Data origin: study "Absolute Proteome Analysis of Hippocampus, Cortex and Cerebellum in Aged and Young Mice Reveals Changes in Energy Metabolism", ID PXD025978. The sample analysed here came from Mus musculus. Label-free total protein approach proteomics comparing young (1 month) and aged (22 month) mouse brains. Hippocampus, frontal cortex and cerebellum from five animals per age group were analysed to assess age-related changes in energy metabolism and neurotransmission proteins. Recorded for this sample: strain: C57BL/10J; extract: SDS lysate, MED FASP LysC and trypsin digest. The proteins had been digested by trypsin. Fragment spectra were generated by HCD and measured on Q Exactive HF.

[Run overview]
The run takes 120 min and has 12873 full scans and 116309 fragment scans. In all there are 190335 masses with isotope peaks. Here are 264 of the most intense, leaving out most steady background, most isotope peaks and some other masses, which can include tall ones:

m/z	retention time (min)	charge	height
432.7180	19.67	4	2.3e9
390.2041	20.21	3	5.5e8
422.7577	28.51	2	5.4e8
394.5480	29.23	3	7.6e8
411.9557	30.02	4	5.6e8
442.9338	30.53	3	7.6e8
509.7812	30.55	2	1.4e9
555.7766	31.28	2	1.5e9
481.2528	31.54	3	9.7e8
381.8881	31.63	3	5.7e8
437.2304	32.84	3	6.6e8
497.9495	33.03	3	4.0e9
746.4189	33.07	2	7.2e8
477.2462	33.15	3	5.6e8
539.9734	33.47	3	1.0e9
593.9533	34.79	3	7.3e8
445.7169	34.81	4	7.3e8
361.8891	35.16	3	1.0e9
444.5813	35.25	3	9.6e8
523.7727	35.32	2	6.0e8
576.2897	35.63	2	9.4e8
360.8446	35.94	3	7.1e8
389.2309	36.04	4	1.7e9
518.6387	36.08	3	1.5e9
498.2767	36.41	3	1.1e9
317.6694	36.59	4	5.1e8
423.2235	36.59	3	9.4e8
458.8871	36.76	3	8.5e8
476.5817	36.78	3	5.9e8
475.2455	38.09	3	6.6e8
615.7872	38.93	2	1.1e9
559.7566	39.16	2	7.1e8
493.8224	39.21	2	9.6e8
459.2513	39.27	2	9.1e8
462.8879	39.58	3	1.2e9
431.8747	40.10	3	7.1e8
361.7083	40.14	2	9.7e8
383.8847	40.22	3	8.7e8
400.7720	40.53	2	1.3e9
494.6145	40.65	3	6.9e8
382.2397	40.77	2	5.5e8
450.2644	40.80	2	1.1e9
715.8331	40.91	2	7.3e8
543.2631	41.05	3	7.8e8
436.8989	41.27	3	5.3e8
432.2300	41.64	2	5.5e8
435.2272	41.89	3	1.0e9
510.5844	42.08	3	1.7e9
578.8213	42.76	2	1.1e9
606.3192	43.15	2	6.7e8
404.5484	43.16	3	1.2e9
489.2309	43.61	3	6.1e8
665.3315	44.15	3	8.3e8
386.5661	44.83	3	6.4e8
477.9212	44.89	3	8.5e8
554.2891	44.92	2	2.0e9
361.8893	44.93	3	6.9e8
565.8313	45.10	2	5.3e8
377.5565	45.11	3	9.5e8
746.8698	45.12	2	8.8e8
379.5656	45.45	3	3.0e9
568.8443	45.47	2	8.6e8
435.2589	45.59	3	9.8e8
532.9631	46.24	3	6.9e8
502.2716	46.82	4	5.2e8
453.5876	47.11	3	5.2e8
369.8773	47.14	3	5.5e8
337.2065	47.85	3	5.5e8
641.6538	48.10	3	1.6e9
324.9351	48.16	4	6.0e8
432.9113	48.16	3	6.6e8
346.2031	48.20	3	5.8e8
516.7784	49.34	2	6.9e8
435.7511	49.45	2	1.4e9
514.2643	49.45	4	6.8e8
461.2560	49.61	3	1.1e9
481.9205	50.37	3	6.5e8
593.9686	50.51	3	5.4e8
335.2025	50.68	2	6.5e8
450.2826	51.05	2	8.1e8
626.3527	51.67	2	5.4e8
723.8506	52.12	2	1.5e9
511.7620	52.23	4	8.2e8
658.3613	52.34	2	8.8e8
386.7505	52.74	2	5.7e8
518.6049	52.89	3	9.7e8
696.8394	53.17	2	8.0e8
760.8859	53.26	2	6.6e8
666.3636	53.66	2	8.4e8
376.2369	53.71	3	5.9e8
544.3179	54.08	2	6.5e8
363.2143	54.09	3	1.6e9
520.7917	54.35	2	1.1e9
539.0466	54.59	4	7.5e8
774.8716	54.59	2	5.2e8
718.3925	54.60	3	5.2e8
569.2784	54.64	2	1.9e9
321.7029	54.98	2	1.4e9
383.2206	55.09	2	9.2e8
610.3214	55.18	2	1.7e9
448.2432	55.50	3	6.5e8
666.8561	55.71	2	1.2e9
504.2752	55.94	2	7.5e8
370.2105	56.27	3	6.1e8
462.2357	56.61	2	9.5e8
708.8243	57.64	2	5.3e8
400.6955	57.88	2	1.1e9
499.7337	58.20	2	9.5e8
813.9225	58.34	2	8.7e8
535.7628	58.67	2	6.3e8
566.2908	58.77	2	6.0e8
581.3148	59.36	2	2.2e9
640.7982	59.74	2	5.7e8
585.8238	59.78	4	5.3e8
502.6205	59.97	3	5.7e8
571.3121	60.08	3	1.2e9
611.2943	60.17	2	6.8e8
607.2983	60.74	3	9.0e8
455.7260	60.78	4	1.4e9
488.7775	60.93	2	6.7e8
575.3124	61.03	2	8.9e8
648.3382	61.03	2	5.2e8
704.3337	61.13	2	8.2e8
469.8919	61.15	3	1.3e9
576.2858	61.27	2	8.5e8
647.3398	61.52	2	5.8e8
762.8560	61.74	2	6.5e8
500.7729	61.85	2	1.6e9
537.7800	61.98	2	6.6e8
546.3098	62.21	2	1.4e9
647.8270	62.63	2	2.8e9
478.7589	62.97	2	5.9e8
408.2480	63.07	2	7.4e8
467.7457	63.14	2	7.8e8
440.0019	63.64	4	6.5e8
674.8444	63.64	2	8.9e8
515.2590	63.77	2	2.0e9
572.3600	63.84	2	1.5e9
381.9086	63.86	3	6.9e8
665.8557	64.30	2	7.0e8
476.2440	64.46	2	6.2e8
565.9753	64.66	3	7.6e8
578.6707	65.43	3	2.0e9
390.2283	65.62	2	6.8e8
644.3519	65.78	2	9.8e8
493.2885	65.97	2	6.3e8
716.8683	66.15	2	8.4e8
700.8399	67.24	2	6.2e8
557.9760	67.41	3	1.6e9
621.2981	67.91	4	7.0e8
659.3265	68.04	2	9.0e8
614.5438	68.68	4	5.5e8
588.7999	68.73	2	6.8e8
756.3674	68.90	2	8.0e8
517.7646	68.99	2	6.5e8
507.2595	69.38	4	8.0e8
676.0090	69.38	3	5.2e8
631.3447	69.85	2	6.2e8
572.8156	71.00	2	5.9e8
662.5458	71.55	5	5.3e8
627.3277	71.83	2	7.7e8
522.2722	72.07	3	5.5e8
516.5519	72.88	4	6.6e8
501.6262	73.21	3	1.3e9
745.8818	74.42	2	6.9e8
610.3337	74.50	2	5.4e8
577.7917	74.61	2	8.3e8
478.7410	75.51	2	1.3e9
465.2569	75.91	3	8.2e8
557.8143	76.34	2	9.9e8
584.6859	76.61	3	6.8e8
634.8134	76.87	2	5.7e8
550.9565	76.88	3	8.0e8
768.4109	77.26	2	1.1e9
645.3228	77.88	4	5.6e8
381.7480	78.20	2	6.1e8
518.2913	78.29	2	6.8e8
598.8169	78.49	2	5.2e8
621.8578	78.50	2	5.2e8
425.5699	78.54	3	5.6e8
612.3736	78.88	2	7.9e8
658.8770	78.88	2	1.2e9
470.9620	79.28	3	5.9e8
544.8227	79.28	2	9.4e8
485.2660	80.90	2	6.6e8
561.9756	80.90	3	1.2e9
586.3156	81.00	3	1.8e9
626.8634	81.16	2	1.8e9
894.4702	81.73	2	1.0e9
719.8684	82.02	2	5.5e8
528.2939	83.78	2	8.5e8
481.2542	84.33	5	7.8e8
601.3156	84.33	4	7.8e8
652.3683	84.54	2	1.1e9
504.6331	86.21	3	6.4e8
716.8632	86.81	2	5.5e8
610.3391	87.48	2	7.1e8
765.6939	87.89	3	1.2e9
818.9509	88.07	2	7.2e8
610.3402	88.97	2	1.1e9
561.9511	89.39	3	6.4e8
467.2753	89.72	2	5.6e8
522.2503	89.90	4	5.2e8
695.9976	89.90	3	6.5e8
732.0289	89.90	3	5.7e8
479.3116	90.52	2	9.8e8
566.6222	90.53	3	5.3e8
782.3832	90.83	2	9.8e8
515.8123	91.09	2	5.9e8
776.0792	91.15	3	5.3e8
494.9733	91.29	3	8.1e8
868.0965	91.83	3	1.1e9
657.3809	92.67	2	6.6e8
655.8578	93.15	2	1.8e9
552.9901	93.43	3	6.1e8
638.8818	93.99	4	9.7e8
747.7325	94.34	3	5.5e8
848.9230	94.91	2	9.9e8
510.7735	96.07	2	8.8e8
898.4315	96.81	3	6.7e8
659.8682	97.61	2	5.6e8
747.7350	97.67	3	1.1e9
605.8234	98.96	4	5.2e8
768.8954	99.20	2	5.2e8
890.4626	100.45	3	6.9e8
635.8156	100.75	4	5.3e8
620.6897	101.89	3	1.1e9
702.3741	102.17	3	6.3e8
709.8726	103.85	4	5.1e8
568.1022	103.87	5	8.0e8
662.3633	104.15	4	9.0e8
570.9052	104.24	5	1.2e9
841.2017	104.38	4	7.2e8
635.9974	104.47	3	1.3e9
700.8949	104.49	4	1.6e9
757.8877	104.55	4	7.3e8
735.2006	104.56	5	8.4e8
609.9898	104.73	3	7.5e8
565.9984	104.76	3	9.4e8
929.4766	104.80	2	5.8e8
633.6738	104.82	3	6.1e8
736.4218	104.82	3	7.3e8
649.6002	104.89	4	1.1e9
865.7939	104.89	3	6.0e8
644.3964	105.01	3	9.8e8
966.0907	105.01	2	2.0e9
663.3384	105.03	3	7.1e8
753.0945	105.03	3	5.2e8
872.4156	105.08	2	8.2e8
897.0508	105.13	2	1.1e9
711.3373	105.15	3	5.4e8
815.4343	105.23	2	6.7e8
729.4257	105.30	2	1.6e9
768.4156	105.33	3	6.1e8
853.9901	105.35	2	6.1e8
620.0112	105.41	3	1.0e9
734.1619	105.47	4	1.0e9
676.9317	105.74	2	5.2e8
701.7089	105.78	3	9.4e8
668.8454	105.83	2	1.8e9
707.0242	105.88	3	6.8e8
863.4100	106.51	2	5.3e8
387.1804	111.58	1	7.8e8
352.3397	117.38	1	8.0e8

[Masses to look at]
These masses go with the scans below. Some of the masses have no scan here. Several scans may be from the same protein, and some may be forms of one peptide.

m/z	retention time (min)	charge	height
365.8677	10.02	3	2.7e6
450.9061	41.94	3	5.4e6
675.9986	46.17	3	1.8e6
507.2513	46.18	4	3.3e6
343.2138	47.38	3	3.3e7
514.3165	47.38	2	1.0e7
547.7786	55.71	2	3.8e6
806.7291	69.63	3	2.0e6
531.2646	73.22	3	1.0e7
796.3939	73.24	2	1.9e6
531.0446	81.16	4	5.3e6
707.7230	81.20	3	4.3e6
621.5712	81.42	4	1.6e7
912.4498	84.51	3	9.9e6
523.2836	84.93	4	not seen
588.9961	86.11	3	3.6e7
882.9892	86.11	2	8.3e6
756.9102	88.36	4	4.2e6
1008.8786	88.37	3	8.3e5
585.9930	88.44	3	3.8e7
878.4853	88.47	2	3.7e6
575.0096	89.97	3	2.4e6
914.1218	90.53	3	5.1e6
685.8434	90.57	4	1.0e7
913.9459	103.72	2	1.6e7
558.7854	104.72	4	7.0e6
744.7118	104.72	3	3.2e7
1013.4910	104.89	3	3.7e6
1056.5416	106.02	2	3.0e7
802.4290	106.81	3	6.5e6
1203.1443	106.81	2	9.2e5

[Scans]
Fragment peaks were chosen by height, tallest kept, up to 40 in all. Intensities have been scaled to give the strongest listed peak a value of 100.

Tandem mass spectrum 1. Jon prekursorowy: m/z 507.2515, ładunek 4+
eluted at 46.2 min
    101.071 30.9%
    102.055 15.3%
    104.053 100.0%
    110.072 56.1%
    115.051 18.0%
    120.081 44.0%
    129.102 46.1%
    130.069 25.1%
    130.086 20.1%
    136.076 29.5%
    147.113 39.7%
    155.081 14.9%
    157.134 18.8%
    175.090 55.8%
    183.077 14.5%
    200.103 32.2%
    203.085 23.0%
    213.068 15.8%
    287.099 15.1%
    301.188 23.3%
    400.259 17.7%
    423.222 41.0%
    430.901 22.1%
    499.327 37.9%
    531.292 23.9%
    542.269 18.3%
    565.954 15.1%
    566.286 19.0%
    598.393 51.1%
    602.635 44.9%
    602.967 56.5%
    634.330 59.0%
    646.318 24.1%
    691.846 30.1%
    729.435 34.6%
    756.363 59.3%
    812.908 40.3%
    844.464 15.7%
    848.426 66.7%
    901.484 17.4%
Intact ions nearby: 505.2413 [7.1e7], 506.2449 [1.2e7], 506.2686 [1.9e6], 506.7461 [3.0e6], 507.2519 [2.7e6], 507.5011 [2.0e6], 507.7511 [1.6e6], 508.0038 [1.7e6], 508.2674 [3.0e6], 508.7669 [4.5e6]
Matched peaks:
y(4)	531.292
y(5) +D	646.318
y(10)++	634.330
y(10)+++	423.222
y(11)++ +D	691.846
y(12)++ +E	756.363
y(13)++ +L	812.908
y(13)+++	542.269
y(14)++ +A	848.426
y(14)+++	565.954
b(2) +MA	203.085
a(2)	175.090
internal AQ	200.103
Q immonium	101.071
E immonium	102.055
M immonium	104.053
H immonium	110.072
y(14)+++ isotope	566.286
Proposed peptides:
1. MAQALEDLRSQHDEQVR (confidence 99%)

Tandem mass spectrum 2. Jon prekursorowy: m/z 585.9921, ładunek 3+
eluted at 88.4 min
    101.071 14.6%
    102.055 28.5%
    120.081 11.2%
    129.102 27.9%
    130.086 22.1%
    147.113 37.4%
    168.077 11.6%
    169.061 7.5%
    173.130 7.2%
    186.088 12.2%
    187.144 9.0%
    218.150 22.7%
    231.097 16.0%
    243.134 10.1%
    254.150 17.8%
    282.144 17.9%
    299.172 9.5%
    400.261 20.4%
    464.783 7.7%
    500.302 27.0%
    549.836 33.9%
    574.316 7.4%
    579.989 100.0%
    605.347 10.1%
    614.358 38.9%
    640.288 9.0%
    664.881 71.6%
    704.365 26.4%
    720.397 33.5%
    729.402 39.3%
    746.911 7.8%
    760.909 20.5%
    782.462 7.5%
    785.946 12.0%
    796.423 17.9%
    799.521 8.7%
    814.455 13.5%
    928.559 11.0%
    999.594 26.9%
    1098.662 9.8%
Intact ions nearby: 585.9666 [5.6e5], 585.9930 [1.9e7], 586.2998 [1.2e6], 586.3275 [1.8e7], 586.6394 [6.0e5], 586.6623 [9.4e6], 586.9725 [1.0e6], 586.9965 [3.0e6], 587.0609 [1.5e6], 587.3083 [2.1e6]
Matched peaks:
y(1) +K	147.113
y(2) +A	218.150
y(7)	799.521
y(7)++	400.261
y(8) +E	928.559
y(8)++	464.783
y(9) +A	999.594
y(9)++	500.302
y(10) +V	1098.662
y(10)++	549.836
y(11)++ +E	614.358
y(12)++ +T	664.881
y(13)++ +E	729.402
y(14)++ +L	785.946
y(15)++ +G	814.455
b(2) +QG	186.088
b(3) +L	299.172
y(1)-H2O	129.102
y(1)-NH3	130.086
y(11)-H2O++	605.347
y(13)-H2O++	720.397
b(2)-H2O	168.077
b(2)-NH3	169.061
b(3)-NH3	282.144
b(6)-H2O	640.288
b(13)-H2O++	704.365
b(14)-H2O++	760.909
b(15)-H2O++	796.423
a(1)	101.071
precursor-H2O+++	579.989
internal ET	231.097
internal LE	243.134
E immonium	102.055
Proposed peptides:
1. QGLETEVAELRAQLAK (confidence 99%)

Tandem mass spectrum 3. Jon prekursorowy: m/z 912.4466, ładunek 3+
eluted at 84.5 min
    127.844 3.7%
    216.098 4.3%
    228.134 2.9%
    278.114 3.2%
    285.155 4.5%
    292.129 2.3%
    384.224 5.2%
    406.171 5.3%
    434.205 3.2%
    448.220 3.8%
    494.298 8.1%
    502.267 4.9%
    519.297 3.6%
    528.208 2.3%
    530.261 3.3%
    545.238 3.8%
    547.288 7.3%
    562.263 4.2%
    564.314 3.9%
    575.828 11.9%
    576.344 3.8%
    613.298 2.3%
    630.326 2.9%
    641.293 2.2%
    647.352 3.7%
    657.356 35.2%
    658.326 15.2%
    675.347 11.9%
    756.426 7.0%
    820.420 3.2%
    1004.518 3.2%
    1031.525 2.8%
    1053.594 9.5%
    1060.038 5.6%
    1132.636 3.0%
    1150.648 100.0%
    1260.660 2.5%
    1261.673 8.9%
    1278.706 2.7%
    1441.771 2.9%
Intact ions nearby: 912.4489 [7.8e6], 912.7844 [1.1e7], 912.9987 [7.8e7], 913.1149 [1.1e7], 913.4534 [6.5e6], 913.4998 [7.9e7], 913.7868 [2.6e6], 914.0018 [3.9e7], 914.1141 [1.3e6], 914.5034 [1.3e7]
Matched peaks:
y(20)++	1031.525
y(21)++ +G	1060.038
b(2) +SQ	216.098
y(6)-NH3	657.356
Proposed peptides:
1. SQTNWGPGESFRTALVSADGEEVAVK (confidence 60%)

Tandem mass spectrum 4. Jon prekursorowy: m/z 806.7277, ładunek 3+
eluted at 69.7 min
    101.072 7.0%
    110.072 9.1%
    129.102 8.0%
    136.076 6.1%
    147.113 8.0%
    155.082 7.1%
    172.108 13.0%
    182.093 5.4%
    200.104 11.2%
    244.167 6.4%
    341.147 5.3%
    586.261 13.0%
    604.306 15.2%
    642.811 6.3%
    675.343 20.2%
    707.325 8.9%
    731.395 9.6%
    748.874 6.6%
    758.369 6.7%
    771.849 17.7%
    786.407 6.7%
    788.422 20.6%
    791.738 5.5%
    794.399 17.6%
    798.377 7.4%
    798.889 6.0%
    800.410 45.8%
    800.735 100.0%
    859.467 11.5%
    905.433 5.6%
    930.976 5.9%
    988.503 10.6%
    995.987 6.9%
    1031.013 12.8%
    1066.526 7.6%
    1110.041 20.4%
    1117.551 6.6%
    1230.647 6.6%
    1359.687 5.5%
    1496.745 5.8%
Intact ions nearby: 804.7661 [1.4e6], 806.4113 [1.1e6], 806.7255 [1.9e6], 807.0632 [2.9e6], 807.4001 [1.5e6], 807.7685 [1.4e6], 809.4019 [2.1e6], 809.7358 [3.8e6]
Matched peaks:
y(1) +K	147.113
y(5)	604.306
y(6) +A	675.343
y(7) +L	788.422
y(8) +A	859.467
y(9) +E	988.503
y(10) +E	1117.551
y(11) +L	1230.647
y(12) +E	1359.687
y(13) +H	1496.745
y(13)++	748.874
y(16)++ +NHI	930.976
y(18)++ +AE	1031.013
y(19)++ +A	1066.526
y(20)++ +S	1110.041
b(2) +QA	200.104
y(1)-H2O	129.102
b(2)-H2O	182.093
b(4)-NH3	341.147
b(11)-NH3++	586.261
b(12)-NH3++	642.811
b(13)-NH3++	707.325
b(14)-NH3++	771.849
a(1)	101.072
a(2)	172.108
H immonium	110.072
Proposed peptides:
1. QASAAENHIHELEEALAGERDK (confidence 99%)

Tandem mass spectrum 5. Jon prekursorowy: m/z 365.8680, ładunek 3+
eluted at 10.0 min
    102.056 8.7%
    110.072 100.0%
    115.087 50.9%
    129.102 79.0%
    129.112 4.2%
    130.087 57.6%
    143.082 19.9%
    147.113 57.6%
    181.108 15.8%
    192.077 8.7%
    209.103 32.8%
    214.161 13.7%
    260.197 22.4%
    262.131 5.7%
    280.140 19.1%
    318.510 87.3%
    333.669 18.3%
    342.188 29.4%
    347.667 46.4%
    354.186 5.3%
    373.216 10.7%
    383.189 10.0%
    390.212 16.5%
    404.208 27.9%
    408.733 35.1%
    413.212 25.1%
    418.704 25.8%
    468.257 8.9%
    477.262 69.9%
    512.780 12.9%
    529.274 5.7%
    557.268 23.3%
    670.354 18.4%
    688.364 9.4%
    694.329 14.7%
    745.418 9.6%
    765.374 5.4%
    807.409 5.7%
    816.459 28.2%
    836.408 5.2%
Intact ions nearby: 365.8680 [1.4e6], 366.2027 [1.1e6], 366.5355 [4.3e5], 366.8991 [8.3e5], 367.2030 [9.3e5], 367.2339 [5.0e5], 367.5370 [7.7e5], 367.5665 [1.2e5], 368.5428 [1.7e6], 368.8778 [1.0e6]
Matched peaks:
y(1) +K	147.113
y(2) +L	260.197
y(6)	745.418
y(6)++	373.216
y(7) +A	816.459
y(7)++	408.733
y(8)++ +H	477.262
y(8)+++	318.510
y(9)++ +A	512.780
y(9)+++	342.188
b(2) +AA	143.082
b(3) +H	280.140
b(7)++	354.186
b(8) +E	836.408
b(8)++	418.704
y(1)-H2O	129.102
y(1)-NH3	130.087
y(8)-H2O++	468.257
b(3)-H2O	262.131
b(5)-H2O	404.208
a(2)	115.087
internal AH-CO	181.108
internal AH	209.103
E immonium	102.056
H immonium	110.072
R immonium	129.112
Proposed peptides:
1. AAHAAREELK (confidence 99%)

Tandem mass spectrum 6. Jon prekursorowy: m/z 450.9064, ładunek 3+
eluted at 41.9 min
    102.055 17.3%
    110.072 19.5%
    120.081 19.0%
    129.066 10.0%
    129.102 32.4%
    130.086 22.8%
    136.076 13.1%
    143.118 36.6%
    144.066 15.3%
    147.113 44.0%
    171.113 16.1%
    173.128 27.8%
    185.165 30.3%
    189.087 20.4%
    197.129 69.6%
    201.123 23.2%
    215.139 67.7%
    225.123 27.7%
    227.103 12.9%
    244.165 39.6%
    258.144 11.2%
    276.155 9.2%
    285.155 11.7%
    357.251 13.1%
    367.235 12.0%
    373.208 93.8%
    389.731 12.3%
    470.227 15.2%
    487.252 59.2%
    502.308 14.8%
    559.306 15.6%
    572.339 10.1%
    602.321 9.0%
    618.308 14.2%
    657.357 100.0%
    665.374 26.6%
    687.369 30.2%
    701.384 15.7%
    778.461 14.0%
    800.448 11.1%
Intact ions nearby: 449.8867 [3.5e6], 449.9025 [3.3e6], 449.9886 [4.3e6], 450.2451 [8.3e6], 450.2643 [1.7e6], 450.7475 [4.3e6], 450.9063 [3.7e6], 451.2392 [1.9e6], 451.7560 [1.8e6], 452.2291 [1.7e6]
Matched peaks:
y(1) +K	147.113
y(4) +ARQ	502.308
y(5) +Y	665.374
y(6) +L	778.461
y(6)++	389.731
y(1)-H2O	129.102
y(1)-NH3	130.086
y(2)-NH3	258.144
y(9)-NH3++	559.306
a(2)	189.087
Y immonium	136.076
Proposed peptides:
1. DTQDILYARQK (confidence 90%)

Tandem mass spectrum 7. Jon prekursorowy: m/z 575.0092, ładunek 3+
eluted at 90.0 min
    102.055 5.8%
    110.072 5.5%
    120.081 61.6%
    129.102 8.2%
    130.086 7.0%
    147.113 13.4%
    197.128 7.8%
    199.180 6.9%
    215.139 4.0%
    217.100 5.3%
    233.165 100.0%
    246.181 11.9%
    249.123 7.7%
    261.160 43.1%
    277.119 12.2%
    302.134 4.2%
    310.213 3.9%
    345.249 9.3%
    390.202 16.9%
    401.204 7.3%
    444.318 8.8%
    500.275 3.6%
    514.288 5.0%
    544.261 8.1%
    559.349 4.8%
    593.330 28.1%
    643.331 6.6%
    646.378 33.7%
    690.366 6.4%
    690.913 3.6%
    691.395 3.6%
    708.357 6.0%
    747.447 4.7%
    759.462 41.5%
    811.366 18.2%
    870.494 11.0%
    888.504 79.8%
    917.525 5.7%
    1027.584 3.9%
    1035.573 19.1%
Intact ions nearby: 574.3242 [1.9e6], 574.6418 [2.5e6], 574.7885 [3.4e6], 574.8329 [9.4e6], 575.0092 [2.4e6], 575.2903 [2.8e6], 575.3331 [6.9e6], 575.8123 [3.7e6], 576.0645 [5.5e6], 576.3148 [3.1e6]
Matched peaks:
y(1) +K	147.113
y(10)	1027.584
y(1)-H2O	129.102
y(1)-NH3	130.086
a(2)	199.180
E immonium	102.055
Proposed peptides:
1. LLLDQLGGAELSPRIK (confidence 60%)
Probably mixed in: LFEISDVVVK (2+, m/z 574.83): y(2) 246.181, b(2) 261.160, y(3) 345.249, b(3) 390.202, y(4) 444.318, y(5) 559.349, y(6) 646.378, y(7) 759.462, y(8) 888.504, y(9) 1035.573

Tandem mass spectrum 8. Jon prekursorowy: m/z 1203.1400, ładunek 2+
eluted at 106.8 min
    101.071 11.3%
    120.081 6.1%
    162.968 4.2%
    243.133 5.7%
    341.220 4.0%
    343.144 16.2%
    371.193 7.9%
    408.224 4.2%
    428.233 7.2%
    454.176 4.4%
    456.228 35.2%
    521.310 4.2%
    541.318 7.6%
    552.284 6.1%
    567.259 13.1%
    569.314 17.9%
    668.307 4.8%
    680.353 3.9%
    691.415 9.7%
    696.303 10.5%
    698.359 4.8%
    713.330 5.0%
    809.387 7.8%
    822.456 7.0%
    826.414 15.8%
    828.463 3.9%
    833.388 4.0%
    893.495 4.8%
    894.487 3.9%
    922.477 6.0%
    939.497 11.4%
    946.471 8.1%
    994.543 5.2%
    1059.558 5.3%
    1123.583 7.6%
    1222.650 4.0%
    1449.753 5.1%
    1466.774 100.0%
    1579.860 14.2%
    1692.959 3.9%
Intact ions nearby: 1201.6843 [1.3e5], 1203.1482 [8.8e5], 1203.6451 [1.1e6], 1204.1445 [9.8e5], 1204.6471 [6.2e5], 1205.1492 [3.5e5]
Matched peaks:
y(3) +NFK	408.224
y(4) +L	521.310
y(6) +GL	691.415
y(7) +M	822.456
y(8) +A	893.495
y(9) +T	994.543
y(10) +E	1123.583
y(11) +V	1222.650
y(13) +PF	1466.774
y(14) +I	1579.860
b(2) +LE	243.133
b(3) +Q	371.193
b(6) +PMN	713.330
b(7) +L	826.414
b(8) +I	939.497
y(13)-NH3	1449.753
b(6)-NH3	696.303
b(7)-NH3	809.387
b(8)-NH3	922.477
internal NLI	341.220
internal PMN	343.144
internal PMNL	456.228
internal PMNLI	569.314
Q immonium	101.071
F immonium	120.081
Proposed peptides:
1. LEQPMNLIPFVETAMGLLNFK (confidence 99%)

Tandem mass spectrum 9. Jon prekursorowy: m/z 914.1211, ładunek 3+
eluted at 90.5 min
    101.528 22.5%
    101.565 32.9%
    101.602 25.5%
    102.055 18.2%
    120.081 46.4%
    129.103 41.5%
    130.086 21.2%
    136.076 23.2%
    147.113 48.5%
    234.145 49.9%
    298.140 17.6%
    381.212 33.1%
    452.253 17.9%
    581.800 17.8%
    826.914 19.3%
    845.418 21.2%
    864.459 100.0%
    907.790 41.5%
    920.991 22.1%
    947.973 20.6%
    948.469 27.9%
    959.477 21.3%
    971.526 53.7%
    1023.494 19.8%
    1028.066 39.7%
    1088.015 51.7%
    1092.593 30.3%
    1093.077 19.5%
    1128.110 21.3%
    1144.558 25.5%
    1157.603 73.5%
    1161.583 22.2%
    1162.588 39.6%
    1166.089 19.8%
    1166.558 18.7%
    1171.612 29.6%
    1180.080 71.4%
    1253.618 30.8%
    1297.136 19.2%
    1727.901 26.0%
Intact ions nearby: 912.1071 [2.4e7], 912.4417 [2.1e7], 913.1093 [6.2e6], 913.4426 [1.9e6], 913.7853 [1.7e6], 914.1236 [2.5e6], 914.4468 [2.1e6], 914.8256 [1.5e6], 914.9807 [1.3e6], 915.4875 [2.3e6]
Matched peaks:
y(1) +K	147.113
y(2) +S	234.145
y(3) +F	381.212
y(4) +A	452.253
y(14)++	826.914
y(16)++ +LE	947.973
b(7)	845.418
b(17)++	1023.494
b(18)++ +E	1088.015
b(19)++ +L	1144.558
b(20)++ +A	1180.080
b(21)++ +F	1253.618
b(22)++ +S	1297.136
y(1)-H2O	129.103
y(1)-NH3	130.086
a(1)	102.055
precursor-H2O+++	907.790
F immonium	120.081
y(16)++ isotope	948.469
Proposed peptides:
1. ETLMRVDLENRCQSLQEELAFSK via the M+1 peak (confidence 90%)

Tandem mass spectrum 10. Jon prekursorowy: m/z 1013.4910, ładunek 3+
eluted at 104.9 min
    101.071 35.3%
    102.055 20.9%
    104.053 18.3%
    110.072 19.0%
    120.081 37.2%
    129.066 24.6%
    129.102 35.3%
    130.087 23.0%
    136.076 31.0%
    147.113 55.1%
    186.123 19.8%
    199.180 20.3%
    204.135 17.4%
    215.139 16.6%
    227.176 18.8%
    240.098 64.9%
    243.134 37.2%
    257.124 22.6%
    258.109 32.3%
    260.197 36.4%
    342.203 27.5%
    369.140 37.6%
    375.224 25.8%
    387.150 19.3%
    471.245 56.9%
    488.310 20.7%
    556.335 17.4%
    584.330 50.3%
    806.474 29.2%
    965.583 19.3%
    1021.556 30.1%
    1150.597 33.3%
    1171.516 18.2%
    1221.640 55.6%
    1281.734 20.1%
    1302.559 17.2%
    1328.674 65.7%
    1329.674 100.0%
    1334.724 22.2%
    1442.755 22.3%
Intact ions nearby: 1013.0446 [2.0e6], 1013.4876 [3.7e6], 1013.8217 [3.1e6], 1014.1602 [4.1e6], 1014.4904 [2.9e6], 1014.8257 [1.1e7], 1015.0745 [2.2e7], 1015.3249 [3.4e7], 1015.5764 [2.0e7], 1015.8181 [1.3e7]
Matched peaks:
y(1) +K	147.113
y(2) +I	260.197
y(3) +D	375.224
y(4) +L	488.310
y(8)	1021.556
y(9) +E	1150.597
y(10) +A	1221.640
y(11) +L	1334.724
b(2) +EQ	258.109
b(3) +E	387.150
y(1)-H2O	129.102
y(1)-NH3	130.087
b(2)-H2O	240.098
b(3)-H2O	369.140
b(10)-H2O	1171.516
b(11)-H2O	1302.559
a(1)	102.055
internal LL-CO	199.180
internal EL-CO	215.139
internal LL	227.176
internal EL	243.134
internal QQ	257.124
internal LLD	342.203
internal ELLD	471.245
Q immonium	101.071
M immonium	104.053
Y immonium	136.076
Proposed peptides:
1. EQEMTEVRDAMQQQLAEYQELLDIK (confidence 90%)

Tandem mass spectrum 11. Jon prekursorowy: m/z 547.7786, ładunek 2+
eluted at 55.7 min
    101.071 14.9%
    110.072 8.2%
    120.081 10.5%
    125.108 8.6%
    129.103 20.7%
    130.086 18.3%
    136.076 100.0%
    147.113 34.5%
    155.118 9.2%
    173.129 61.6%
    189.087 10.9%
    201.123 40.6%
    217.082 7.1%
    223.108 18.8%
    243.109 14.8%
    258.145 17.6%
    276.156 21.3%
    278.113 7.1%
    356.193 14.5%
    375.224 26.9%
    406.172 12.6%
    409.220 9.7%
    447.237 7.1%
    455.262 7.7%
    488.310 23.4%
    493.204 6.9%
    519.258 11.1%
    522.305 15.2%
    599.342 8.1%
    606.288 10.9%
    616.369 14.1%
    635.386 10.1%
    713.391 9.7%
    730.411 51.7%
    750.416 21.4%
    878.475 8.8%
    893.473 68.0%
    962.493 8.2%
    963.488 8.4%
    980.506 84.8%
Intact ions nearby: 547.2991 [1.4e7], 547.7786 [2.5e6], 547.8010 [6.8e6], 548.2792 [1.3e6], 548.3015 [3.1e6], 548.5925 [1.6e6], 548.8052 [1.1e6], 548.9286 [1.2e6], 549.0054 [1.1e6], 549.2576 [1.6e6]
Matched peaks:
y(3) +YAR	409.220
y(4) +L	522.305
y(5) +I	635.386
y(6) +D	750.416
y(7) +Q	878.475
b(2) +DT	217.082
y(8)-NH3	962.493
a(2)	189.087
Q immonium	101.071
Y immonium	136.076
y(8)-NH3 isotope	963.488
Proposed peptides:
1. DTQDILYAR (confidence 99%)

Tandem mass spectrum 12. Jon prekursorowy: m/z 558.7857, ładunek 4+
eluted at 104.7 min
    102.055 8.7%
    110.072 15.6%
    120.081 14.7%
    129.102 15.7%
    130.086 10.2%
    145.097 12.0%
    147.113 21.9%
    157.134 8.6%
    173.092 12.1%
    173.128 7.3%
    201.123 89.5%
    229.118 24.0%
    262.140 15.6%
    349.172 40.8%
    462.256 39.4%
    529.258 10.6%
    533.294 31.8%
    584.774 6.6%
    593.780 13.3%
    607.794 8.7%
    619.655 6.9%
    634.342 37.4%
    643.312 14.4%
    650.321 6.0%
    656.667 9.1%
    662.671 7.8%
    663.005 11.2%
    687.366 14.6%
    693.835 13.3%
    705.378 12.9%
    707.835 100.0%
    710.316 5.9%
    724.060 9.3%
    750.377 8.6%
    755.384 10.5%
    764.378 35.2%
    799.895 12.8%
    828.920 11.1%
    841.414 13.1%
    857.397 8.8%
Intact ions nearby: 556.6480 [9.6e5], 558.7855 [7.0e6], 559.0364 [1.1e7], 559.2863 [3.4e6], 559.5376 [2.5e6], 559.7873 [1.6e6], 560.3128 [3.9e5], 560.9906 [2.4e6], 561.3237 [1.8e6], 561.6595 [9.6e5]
Matched peaks:
y(1) +K	147.113
y(2) +D	262.140
y(3) +S	349.172
y(4) +L	462.256
y(5) +A	533.294
y(6) +T	634.342
y(7) +A	705.378
b(2) +DL	229.118
b(10)++	607.794
b(11)++ +A	643.312
b(12)++ +E	707.835
b(13)++ +L	764.378
b(14)++ +A	799.895
y(1)-H2O	129.102
y(1)-NH3	130.086
y(7)-H2O	687.366
y(15)-H2O++	828.920
b(15)-H2O++	841.414
a(2)	201.123
internal AT-CO	145.097
internal AT	173.092
E immonium	102.055
H immonium	110.072
F immonium	120.081
Proposed peptides:
1. DLESLFHRSEAELATALSDK (confidence 99%)

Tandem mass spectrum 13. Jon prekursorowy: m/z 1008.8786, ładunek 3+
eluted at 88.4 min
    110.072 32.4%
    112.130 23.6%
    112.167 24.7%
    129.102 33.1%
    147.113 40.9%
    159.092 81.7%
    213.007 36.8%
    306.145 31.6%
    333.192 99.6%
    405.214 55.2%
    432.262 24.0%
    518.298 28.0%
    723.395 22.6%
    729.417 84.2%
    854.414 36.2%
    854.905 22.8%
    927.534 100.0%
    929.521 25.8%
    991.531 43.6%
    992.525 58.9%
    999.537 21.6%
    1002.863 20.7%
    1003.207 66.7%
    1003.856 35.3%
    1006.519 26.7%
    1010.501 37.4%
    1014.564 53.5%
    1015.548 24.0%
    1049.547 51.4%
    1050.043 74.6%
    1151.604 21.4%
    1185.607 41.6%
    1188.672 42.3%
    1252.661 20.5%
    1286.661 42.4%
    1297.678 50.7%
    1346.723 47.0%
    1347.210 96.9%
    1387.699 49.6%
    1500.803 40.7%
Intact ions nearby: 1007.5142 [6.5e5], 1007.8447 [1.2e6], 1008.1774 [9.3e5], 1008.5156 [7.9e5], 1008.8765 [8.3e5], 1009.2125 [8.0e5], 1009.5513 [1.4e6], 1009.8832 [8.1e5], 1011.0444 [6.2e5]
Matched peaks:
y(1) +K	147.113
y(2) +W	333.192
y(3) +V	432.262
y(8)	927.534
y(9) +S	1014.564
y(10) +H	1151.604
y(11) +T	1252.661
b(11)	1188.672
b(13)++ +WA	723.395
b(21)++	1049.547
b(27)++	1346.723
y(1)-H2O	129.102
precursor-H2O+++	1002.863
precursor-NH3+++	1003.207
H immonium	110.072
W immonium	159.092
b(21)++ isotope	1050.043
Proposed peptides:
1. YVLRAGQTVTVWAAGAGATHSPPSTLVWK (confidence 90%)

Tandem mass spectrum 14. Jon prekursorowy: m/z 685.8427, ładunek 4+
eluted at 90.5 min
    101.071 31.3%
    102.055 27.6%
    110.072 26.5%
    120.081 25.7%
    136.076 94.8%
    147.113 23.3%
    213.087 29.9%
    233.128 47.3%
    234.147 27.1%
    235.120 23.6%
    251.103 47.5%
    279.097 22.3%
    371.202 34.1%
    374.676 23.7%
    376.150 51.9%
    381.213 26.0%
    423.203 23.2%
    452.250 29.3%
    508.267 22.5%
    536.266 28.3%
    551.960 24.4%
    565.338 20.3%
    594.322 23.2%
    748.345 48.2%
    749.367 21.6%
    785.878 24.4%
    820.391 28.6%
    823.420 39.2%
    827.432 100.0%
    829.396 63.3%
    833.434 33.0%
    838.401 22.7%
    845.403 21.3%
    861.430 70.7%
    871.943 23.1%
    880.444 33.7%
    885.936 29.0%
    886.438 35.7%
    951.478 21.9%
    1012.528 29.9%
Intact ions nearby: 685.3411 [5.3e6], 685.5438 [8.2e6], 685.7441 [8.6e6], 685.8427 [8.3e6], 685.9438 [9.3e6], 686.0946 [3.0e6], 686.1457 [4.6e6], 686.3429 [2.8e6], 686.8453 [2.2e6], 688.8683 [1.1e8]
Matched peaks:
y(1) +K	147.113
y(2) +S	234.147
y(3) +F	381.213
y(4) +A	452.250
y(5) +L	565.338
y(7) +EE	823.420
y(8) +Q	951.478
b(14)++	838.401
b(2)-H2O	213.087
b(13)-H2O++	785.878
b(14)-H2O++	829.396
b(15)-H2O++	885.936
b(15)-NH3++	886.438
a(1)	102.055
internal RVD	371.202
Q immonium	101.071
F immonium	120.081
Proposed peptides:
1. ETLMRVDLENRCQSLQEELAFSK via the M+1 peak (confidence 90%)

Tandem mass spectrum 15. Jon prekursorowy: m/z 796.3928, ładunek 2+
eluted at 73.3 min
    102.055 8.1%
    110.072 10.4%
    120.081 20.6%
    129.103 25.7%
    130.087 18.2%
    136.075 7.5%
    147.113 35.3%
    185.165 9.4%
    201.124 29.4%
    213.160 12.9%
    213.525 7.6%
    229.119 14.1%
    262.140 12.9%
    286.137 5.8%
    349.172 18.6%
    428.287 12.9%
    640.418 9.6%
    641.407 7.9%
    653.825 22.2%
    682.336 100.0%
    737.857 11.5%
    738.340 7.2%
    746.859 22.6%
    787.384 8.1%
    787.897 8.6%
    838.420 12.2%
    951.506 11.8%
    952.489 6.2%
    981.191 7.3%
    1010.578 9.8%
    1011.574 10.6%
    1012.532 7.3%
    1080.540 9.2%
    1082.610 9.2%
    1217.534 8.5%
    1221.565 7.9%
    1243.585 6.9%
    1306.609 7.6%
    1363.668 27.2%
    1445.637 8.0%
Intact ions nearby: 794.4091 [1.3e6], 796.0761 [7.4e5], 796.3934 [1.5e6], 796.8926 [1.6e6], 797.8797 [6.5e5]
Matched peaks:
y(1) +K	147.113
y(2) +D	262.140
y(3) +S	349.172
y(6) +RWF	838.420
y(7) +I	951.506
y(8) +E	1080.540
y(10)++ +PE	653.825
y(11) +G	1363.668
y(11)++	682.336
y(12)++ +E	746.859
b(2) +VE	229.119
b(3) +G	286.137
y(1)-H2O	129.103
y(1)-NH3	130.087
y(12)-H2O++	737.857
y(12)-NH3++	738.340
a(2)	201.124
precursor-H2O++	787.384
E immonium	102.055
F immonium	120.081
Proposed peptides:
1. VEGPEEIRWFSDK (confidence 99%)

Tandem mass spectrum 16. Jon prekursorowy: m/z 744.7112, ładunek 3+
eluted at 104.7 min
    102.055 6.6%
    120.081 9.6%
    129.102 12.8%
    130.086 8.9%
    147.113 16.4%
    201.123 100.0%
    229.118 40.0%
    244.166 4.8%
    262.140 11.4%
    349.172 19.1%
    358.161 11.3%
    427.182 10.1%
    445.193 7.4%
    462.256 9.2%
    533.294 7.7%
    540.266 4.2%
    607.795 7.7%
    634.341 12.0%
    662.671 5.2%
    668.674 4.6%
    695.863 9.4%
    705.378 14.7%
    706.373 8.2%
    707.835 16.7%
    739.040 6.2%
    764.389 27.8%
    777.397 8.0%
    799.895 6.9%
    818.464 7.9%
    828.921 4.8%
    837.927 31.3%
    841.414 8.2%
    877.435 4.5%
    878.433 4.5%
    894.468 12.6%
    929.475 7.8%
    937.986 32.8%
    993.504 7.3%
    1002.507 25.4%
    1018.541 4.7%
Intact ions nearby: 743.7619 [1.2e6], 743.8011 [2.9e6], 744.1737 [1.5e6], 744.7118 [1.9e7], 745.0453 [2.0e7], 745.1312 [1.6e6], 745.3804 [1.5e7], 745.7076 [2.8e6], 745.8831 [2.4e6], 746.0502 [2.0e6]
Same neutral mass as scan 12, in a different charge state and at about the same time. The peaks in common include that scan's b(14)++, y(1), y(2), y(3), y(4), y(5), y(6) and y(7).
Matched peaks:
y(1) +K	147.113
y(2) +D	262.140
y(3) +S	349.172
y(4) +L	462.256
y(5) +A	533.294
y(6) +T	634.341
y(7) +A	705.378
y(8) +L	818.464
y(10) +AE	1018.541
y(13)++ +RSE	695.863
y(15)++ +FH	837.927
y(16)++ +L	894.468
y(17)++ +S	937.986
y(18)++ +E	1002.507
y(18)+++	668.674
y(19)+++ +L	706.373
b(2) +DL	229.118
b(3) +E	358.161
b(4) +S	445.193
b(10)++	607.795
b(12)++ +AE	707.835
b(14)++ +LA	799.895
y(1)-H2O	129.102
y(1)-NH3	130.086
y(15)-H2O++	828.921
y(17)-NH3++	929.475
y(18)-H2O++	993.504
b(4)-H2O	427.182
b(5)-H2O	540.266
b(15)-H2O++	841.414
a(2)	201.123
precursor-NH3+++	739.040
E immonium	102.055
F immonium	120.081
Proposed peptides:
1. DLESLFHRSEAELATALSDK (confidence 99%)

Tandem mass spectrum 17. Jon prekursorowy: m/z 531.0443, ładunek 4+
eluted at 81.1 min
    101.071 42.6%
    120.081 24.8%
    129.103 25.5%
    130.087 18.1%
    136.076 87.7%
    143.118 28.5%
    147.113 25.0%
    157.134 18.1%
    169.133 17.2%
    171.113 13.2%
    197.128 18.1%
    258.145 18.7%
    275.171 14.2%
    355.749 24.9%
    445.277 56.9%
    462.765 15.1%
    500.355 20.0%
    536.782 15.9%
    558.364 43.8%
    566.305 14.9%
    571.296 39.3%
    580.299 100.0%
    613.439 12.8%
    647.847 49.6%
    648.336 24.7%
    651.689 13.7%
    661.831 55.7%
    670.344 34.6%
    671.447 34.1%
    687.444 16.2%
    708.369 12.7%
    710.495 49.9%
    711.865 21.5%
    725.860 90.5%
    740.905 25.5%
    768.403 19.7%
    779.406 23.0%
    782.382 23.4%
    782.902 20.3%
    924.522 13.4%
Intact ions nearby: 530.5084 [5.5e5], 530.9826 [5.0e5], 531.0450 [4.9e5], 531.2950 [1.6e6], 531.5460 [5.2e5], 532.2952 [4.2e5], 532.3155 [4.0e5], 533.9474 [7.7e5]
Matched peaks:
y(1) +K	147.113
y(2) +Q	275.171
y(4) +GL	445.277
y(5) +L	558.364
y(6) +L	671.447
b(9)++	536.782
b(10)++ +S	580.299
b(11)++ +Y	661.831
b(12)++ +Q	725.860
y(1)-H2O	129.103
y(1)-NH3	130.087
y(2)-NH3	258.145
b(10)-H2O++	571.296
internal LG-CO	143.118
internal LG	171.113
Q immonium	101.071
Y immonium	136.076
Proposed peptides:
1. EARMRVESLSYQLLGLQK (confidence 90%)

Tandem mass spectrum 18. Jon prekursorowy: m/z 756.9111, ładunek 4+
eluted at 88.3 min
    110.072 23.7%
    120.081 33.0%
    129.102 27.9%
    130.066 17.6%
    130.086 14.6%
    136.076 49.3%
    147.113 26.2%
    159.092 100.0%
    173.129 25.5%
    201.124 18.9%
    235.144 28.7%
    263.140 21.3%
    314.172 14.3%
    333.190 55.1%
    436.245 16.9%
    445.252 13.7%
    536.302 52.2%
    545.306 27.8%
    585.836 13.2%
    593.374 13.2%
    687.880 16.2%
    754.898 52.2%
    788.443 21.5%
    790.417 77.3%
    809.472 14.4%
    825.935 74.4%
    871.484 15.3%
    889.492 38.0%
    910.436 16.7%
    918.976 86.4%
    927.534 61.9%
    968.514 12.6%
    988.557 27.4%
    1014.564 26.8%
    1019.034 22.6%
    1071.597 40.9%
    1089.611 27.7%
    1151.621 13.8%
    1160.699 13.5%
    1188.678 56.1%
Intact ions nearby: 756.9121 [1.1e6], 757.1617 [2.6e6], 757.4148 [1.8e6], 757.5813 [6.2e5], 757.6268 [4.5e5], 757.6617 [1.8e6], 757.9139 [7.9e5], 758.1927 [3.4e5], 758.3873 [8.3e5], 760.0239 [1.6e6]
The same neutral mass as scan 13, in a different charge state and at about the same time. Shared peaks include scan 13's b(11), y(1), y(2), y(8), y(9) and y(10).
Matched peaks:
y(1) +K	147.113
y(2) +W	333.190
y(8)	927.534
y(9) +S	1014.564
y(10) +H	1151.621
y(15)++	754.898
y(16)++ +A	790.417
y(17)++ +A	825.935
y(18)++ +W	918.976
y(19)++ +V	968.514
y(20)++ +T	1019.034
b(2) +YV	263.140
b(7)	788.443
b(8) +T	889.492
b(8)++	445.252
b(9) +V	988.557
b(10) +T	1089.611
b(10)++	545.306
b(11) +V	1188.678
b(12)++ +W	687.880
y(1)-H2O	129.102
y(1)-NH3	130.086
b(8)-H2O	871.484
b(8)-H2O++	436.245
b(10)-H2O	1071.597
b(10)-H2O++	536.302
b(11)-H2O++	585.836
a(2)	235.144
internal TV-CO	173.129
internal TV	201.124
H immonium	110.072
Y immonium	136.076
W immonium	159.092
Proposed peptides:
1. YVLRAGQTVTVWAAGAGATHSPPSTLVWK (confidence 99%)

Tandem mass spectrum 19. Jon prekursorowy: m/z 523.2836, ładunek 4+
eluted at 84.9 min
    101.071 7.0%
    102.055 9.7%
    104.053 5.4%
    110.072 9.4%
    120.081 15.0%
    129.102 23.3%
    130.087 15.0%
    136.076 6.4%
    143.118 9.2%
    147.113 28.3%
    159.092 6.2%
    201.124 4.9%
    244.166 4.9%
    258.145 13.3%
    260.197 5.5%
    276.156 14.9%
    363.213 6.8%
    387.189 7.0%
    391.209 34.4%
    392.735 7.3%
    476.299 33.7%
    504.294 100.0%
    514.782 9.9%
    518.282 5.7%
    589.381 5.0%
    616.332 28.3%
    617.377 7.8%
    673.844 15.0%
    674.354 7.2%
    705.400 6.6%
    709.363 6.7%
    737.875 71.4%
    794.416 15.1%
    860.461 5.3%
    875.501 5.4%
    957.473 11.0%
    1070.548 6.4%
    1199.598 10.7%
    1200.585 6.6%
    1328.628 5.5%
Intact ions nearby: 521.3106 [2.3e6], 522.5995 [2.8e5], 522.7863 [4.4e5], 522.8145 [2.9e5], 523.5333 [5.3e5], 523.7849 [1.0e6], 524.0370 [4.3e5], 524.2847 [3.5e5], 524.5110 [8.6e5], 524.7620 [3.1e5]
Matched peaks: none made
Proposed peptides: unidentified

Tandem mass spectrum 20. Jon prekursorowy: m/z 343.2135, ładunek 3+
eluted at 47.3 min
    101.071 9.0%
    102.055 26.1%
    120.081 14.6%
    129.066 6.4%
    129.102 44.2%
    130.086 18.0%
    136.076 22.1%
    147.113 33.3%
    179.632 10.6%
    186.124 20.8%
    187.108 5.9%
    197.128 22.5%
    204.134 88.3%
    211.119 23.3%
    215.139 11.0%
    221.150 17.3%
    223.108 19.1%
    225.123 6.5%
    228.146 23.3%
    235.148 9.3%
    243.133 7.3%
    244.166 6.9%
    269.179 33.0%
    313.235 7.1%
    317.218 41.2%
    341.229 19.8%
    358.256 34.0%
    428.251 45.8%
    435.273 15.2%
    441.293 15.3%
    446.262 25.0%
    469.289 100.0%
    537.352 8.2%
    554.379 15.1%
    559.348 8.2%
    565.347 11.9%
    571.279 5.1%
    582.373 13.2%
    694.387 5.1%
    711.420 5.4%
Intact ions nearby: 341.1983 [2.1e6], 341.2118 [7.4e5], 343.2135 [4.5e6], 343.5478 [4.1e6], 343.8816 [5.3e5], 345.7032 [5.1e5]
Matched peaks:
y(1) +K	147.113
y(2) +G	204.134
y(3) +I	317.218
y(4) +E	446.262
y(5) +I	559.348
b(2) +AR	228.146
b(3) +L	341.229
b(4) +Q	469.289
b(4)++	235.148
b(5) +I	582.373
b(6) +E	711.420
y(1)-H2O	129.102
y(1)-NH3	130.086
y(2)-H2O	186.124
y(2)-NH3	187.108
y(4)-H2O	428.251
b(2)-NH3	211.119
b(5)-NH3	565.347
b(6)-NH3	694.387
a(3)	313.235
a(4)	441.293
a(5)	554.379
internal IE-CO	215.139
internal IE-H2O	225.123
internal IE	243.133
Q immonium	101.071
E immonium	102.055
Proposed peptides:
1. ARLQIEIGK (confidence 99%)

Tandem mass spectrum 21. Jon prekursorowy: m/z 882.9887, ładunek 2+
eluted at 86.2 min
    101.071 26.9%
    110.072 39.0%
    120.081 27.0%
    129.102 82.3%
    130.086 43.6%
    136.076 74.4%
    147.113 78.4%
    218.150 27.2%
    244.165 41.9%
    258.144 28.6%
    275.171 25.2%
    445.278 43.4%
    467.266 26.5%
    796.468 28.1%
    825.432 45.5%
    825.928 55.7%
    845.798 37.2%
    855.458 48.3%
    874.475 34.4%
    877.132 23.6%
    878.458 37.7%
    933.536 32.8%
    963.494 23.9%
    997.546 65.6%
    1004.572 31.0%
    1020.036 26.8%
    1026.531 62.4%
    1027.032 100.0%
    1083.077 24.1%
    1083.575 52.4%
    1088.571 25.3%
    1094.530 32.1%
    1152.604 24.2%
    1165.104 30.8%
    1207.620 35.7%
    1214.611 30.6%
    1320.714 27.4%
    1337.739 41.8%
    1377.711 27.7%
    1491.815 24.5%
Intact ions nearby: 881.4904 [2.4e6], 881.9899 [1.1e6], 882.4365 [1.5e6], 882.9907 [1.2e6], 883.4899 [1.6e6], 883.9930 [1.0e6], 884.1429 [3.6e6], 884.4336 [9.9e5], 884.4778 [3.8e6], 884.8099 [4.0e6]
Against scan 17, this peptide measures about 356.19 Da lighter. Recurring here: scan 17's y(1), y(2) and y(4).
Matched peaks:
y(1) +K	147.113
y(2) +Q	275.171
y(4) +GL	445.278
b(9)	1094.530
b(10) +L	1207.620
b(11) +L	1320.714
b(12) +G	1377.711
y(1)-H2O	129.102
y(1)-NH3	130.086
y(2)-NH3	258.144
precursor-NH3++	874.475
Q immonium	101.071
Y immonium	136.076
Proposed peptides:
1. MRVESLSYQLLGLQK (confidence 90%)

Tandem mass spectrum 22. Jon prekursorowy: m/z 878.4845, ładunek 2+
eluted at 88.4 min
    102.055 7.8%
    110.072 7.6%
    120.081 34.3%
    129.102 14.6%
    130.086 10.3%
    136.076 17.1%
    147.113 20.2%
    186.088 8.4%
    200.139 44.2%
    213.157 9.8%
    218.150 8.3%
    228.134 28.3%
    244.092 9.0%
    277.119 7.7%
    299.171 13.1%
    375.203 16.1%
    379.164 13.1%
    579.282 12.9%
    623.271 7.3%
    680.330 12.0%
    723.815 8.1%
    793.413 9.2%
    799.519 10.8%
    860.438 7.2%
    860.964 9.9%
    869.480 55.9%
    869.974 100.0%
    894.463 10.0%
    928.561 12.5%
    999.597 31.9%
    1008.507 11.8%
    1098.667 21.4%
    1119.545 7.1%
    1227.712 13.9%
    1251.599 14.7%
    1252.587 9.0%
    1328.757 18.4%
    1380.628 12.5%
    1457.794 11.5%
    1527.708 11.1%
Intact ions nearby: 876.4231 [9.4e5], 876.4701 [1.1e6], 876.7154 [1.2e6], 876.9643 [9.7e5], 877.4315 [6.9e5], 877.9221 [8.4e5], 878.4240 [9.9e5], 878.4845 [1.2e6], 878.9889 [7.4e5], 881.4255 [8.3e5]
The same neutral mass as scan 2, in a different charge state and at about the same time. Recurring here: scan 2's b(2), b(3), y(1), y(2), y(7), y(8), y(9) and y(10).
Matched peaks:
y(1) +K	147.113
y(2) +A	218.150
y(7)	799.519
y(8) +E	928.561
y(9) +A	999.597
y(10) +V	1098.667
y(11) +E	1227.712
y(12) +T	1328.757
y(13) +E	1457.794
b(2) +QG	186.088
b(3) +L	299.171
y(1)-H2O	129.102
y(1)-NH3	130.086
y(2)-H2O	200.139
precursor-H2O++	869.480
precursor-NH3++	869.974
E immonium	102.055
Proposed peptides:
1. QGLETEVAELRAQLAK (confidence 99%)
Probably mixed in: NLFEDQNTLTSICEK (2+, m/z 877.92): b(2) 228.134, b(3) 375.203, y(3) 379.164, y(5) 579.282, y(6) 680.330, y(7) 793.413, y(8) 894.463, y(9) 1008.507, y(11) 1251.599, y(12) 1380.628, y(13) 1527.708

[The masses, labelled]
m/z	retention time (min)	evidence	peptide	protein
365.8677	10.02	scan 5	AAHAAREELK	Lmnb2
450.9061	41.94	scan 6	DTQDILYARQK	Clybl
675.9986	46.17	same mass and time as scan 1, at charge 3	MAQALEDLRSQHDEQVR	Lmnb2
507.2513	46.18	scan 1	MAQALEDLRSQHDEQVR	Lmnb2
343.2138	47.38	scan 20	ARLQIEIGK	Lmnb2
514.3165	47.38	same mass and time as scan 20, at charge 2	ARLQIEIGK	Lmnb2
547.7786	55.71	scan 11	DTQDILYAR	Clybl
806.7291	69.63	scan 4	QASAAENHIHELEEALAGERDK	Lmnb2
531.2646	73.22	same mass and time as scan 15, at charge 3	VEGPEEIRWFSDK	Clybl
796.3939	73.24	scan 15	VEGPEEIRWFSDK	Clybl
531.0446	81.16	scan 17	EARMRVESLSYQLLGLQK	Lmnb2
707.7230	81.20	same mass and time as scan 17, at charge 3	EARMRVESLSYQLLGLQK	Lmnb2
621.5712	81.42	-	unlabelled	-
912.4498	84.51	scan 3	SQTNWGPGESFRTALVSADGEEVAVK (uncertain)	Lmnb2, if the peptide is right
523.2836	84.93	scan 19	unlabelled	-
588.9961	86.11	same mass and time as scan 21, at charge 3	MRVESLSYQLLGLQK	Lmnb2
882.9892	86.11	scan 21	MRVESLSYQLLGLQK	Lmnb2
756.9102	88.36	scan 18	YVLRAGQTVTVWAAGAGATHSPPSTLVWK	Lmnb2
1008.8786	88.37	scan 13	YVLRAGQTVTVWAAGAGATHSPPSTLVWK	Lmnb2
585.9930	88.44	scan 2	QGLETEVAELRAQLAK	Lmnb2
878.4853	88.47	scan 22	QGLETEVAELRAQLAK	Lmnb2
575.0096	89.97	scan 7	LLLDQLGGAELSPRIK (uncertain)	Lyst, if the peptide is right
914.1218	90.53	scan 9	ETLMRVDLENRCQSLQEELAFSK via the M+1 peak	Lmnb2
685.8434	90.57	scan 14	ETLMRVDLENRCQSLQEELAFSK via the M+1 peak	Lmnb2
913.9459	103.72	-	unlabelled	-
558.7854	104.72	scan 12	DLESLFHRSEAELATALSDK	Lmnb2
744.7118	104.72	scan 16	DLESLFHRSEAELATALSDK	Lmnb2
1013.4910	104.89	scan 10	EQEMTEVRDAMQQQLAEYQELLDIK	Lmnb2
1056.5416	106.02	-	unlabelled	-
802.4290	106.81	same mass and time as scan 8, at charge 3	LEQPMNLIPFVETAMGLLNFK	Clybl
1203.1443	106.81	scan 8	LEQPMNLIPFVETAMGLLNFK	Clybl

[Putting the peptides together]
- Scans 1, 2, 4, 5, 9, 10, 12, 13, 14, 16, 17, 18, 20, 21 and 22: 11 peptides of Lamin-B2 (Lmnb2, P21619). These scans cover residues 93-101, 129-164, 179-201, 234-250, 277-326, 335-359 and 497-525 of its 596 residues. Scan 3 may belong here too.
- Scans 6, 8, 11 and 15: 4 peptides of Citramalyl-CoA lyase, mitochondrial (Clybl, Q8R4N0). These scans cover residues 136-148, 158-178 and 216-226 of its 338 residues.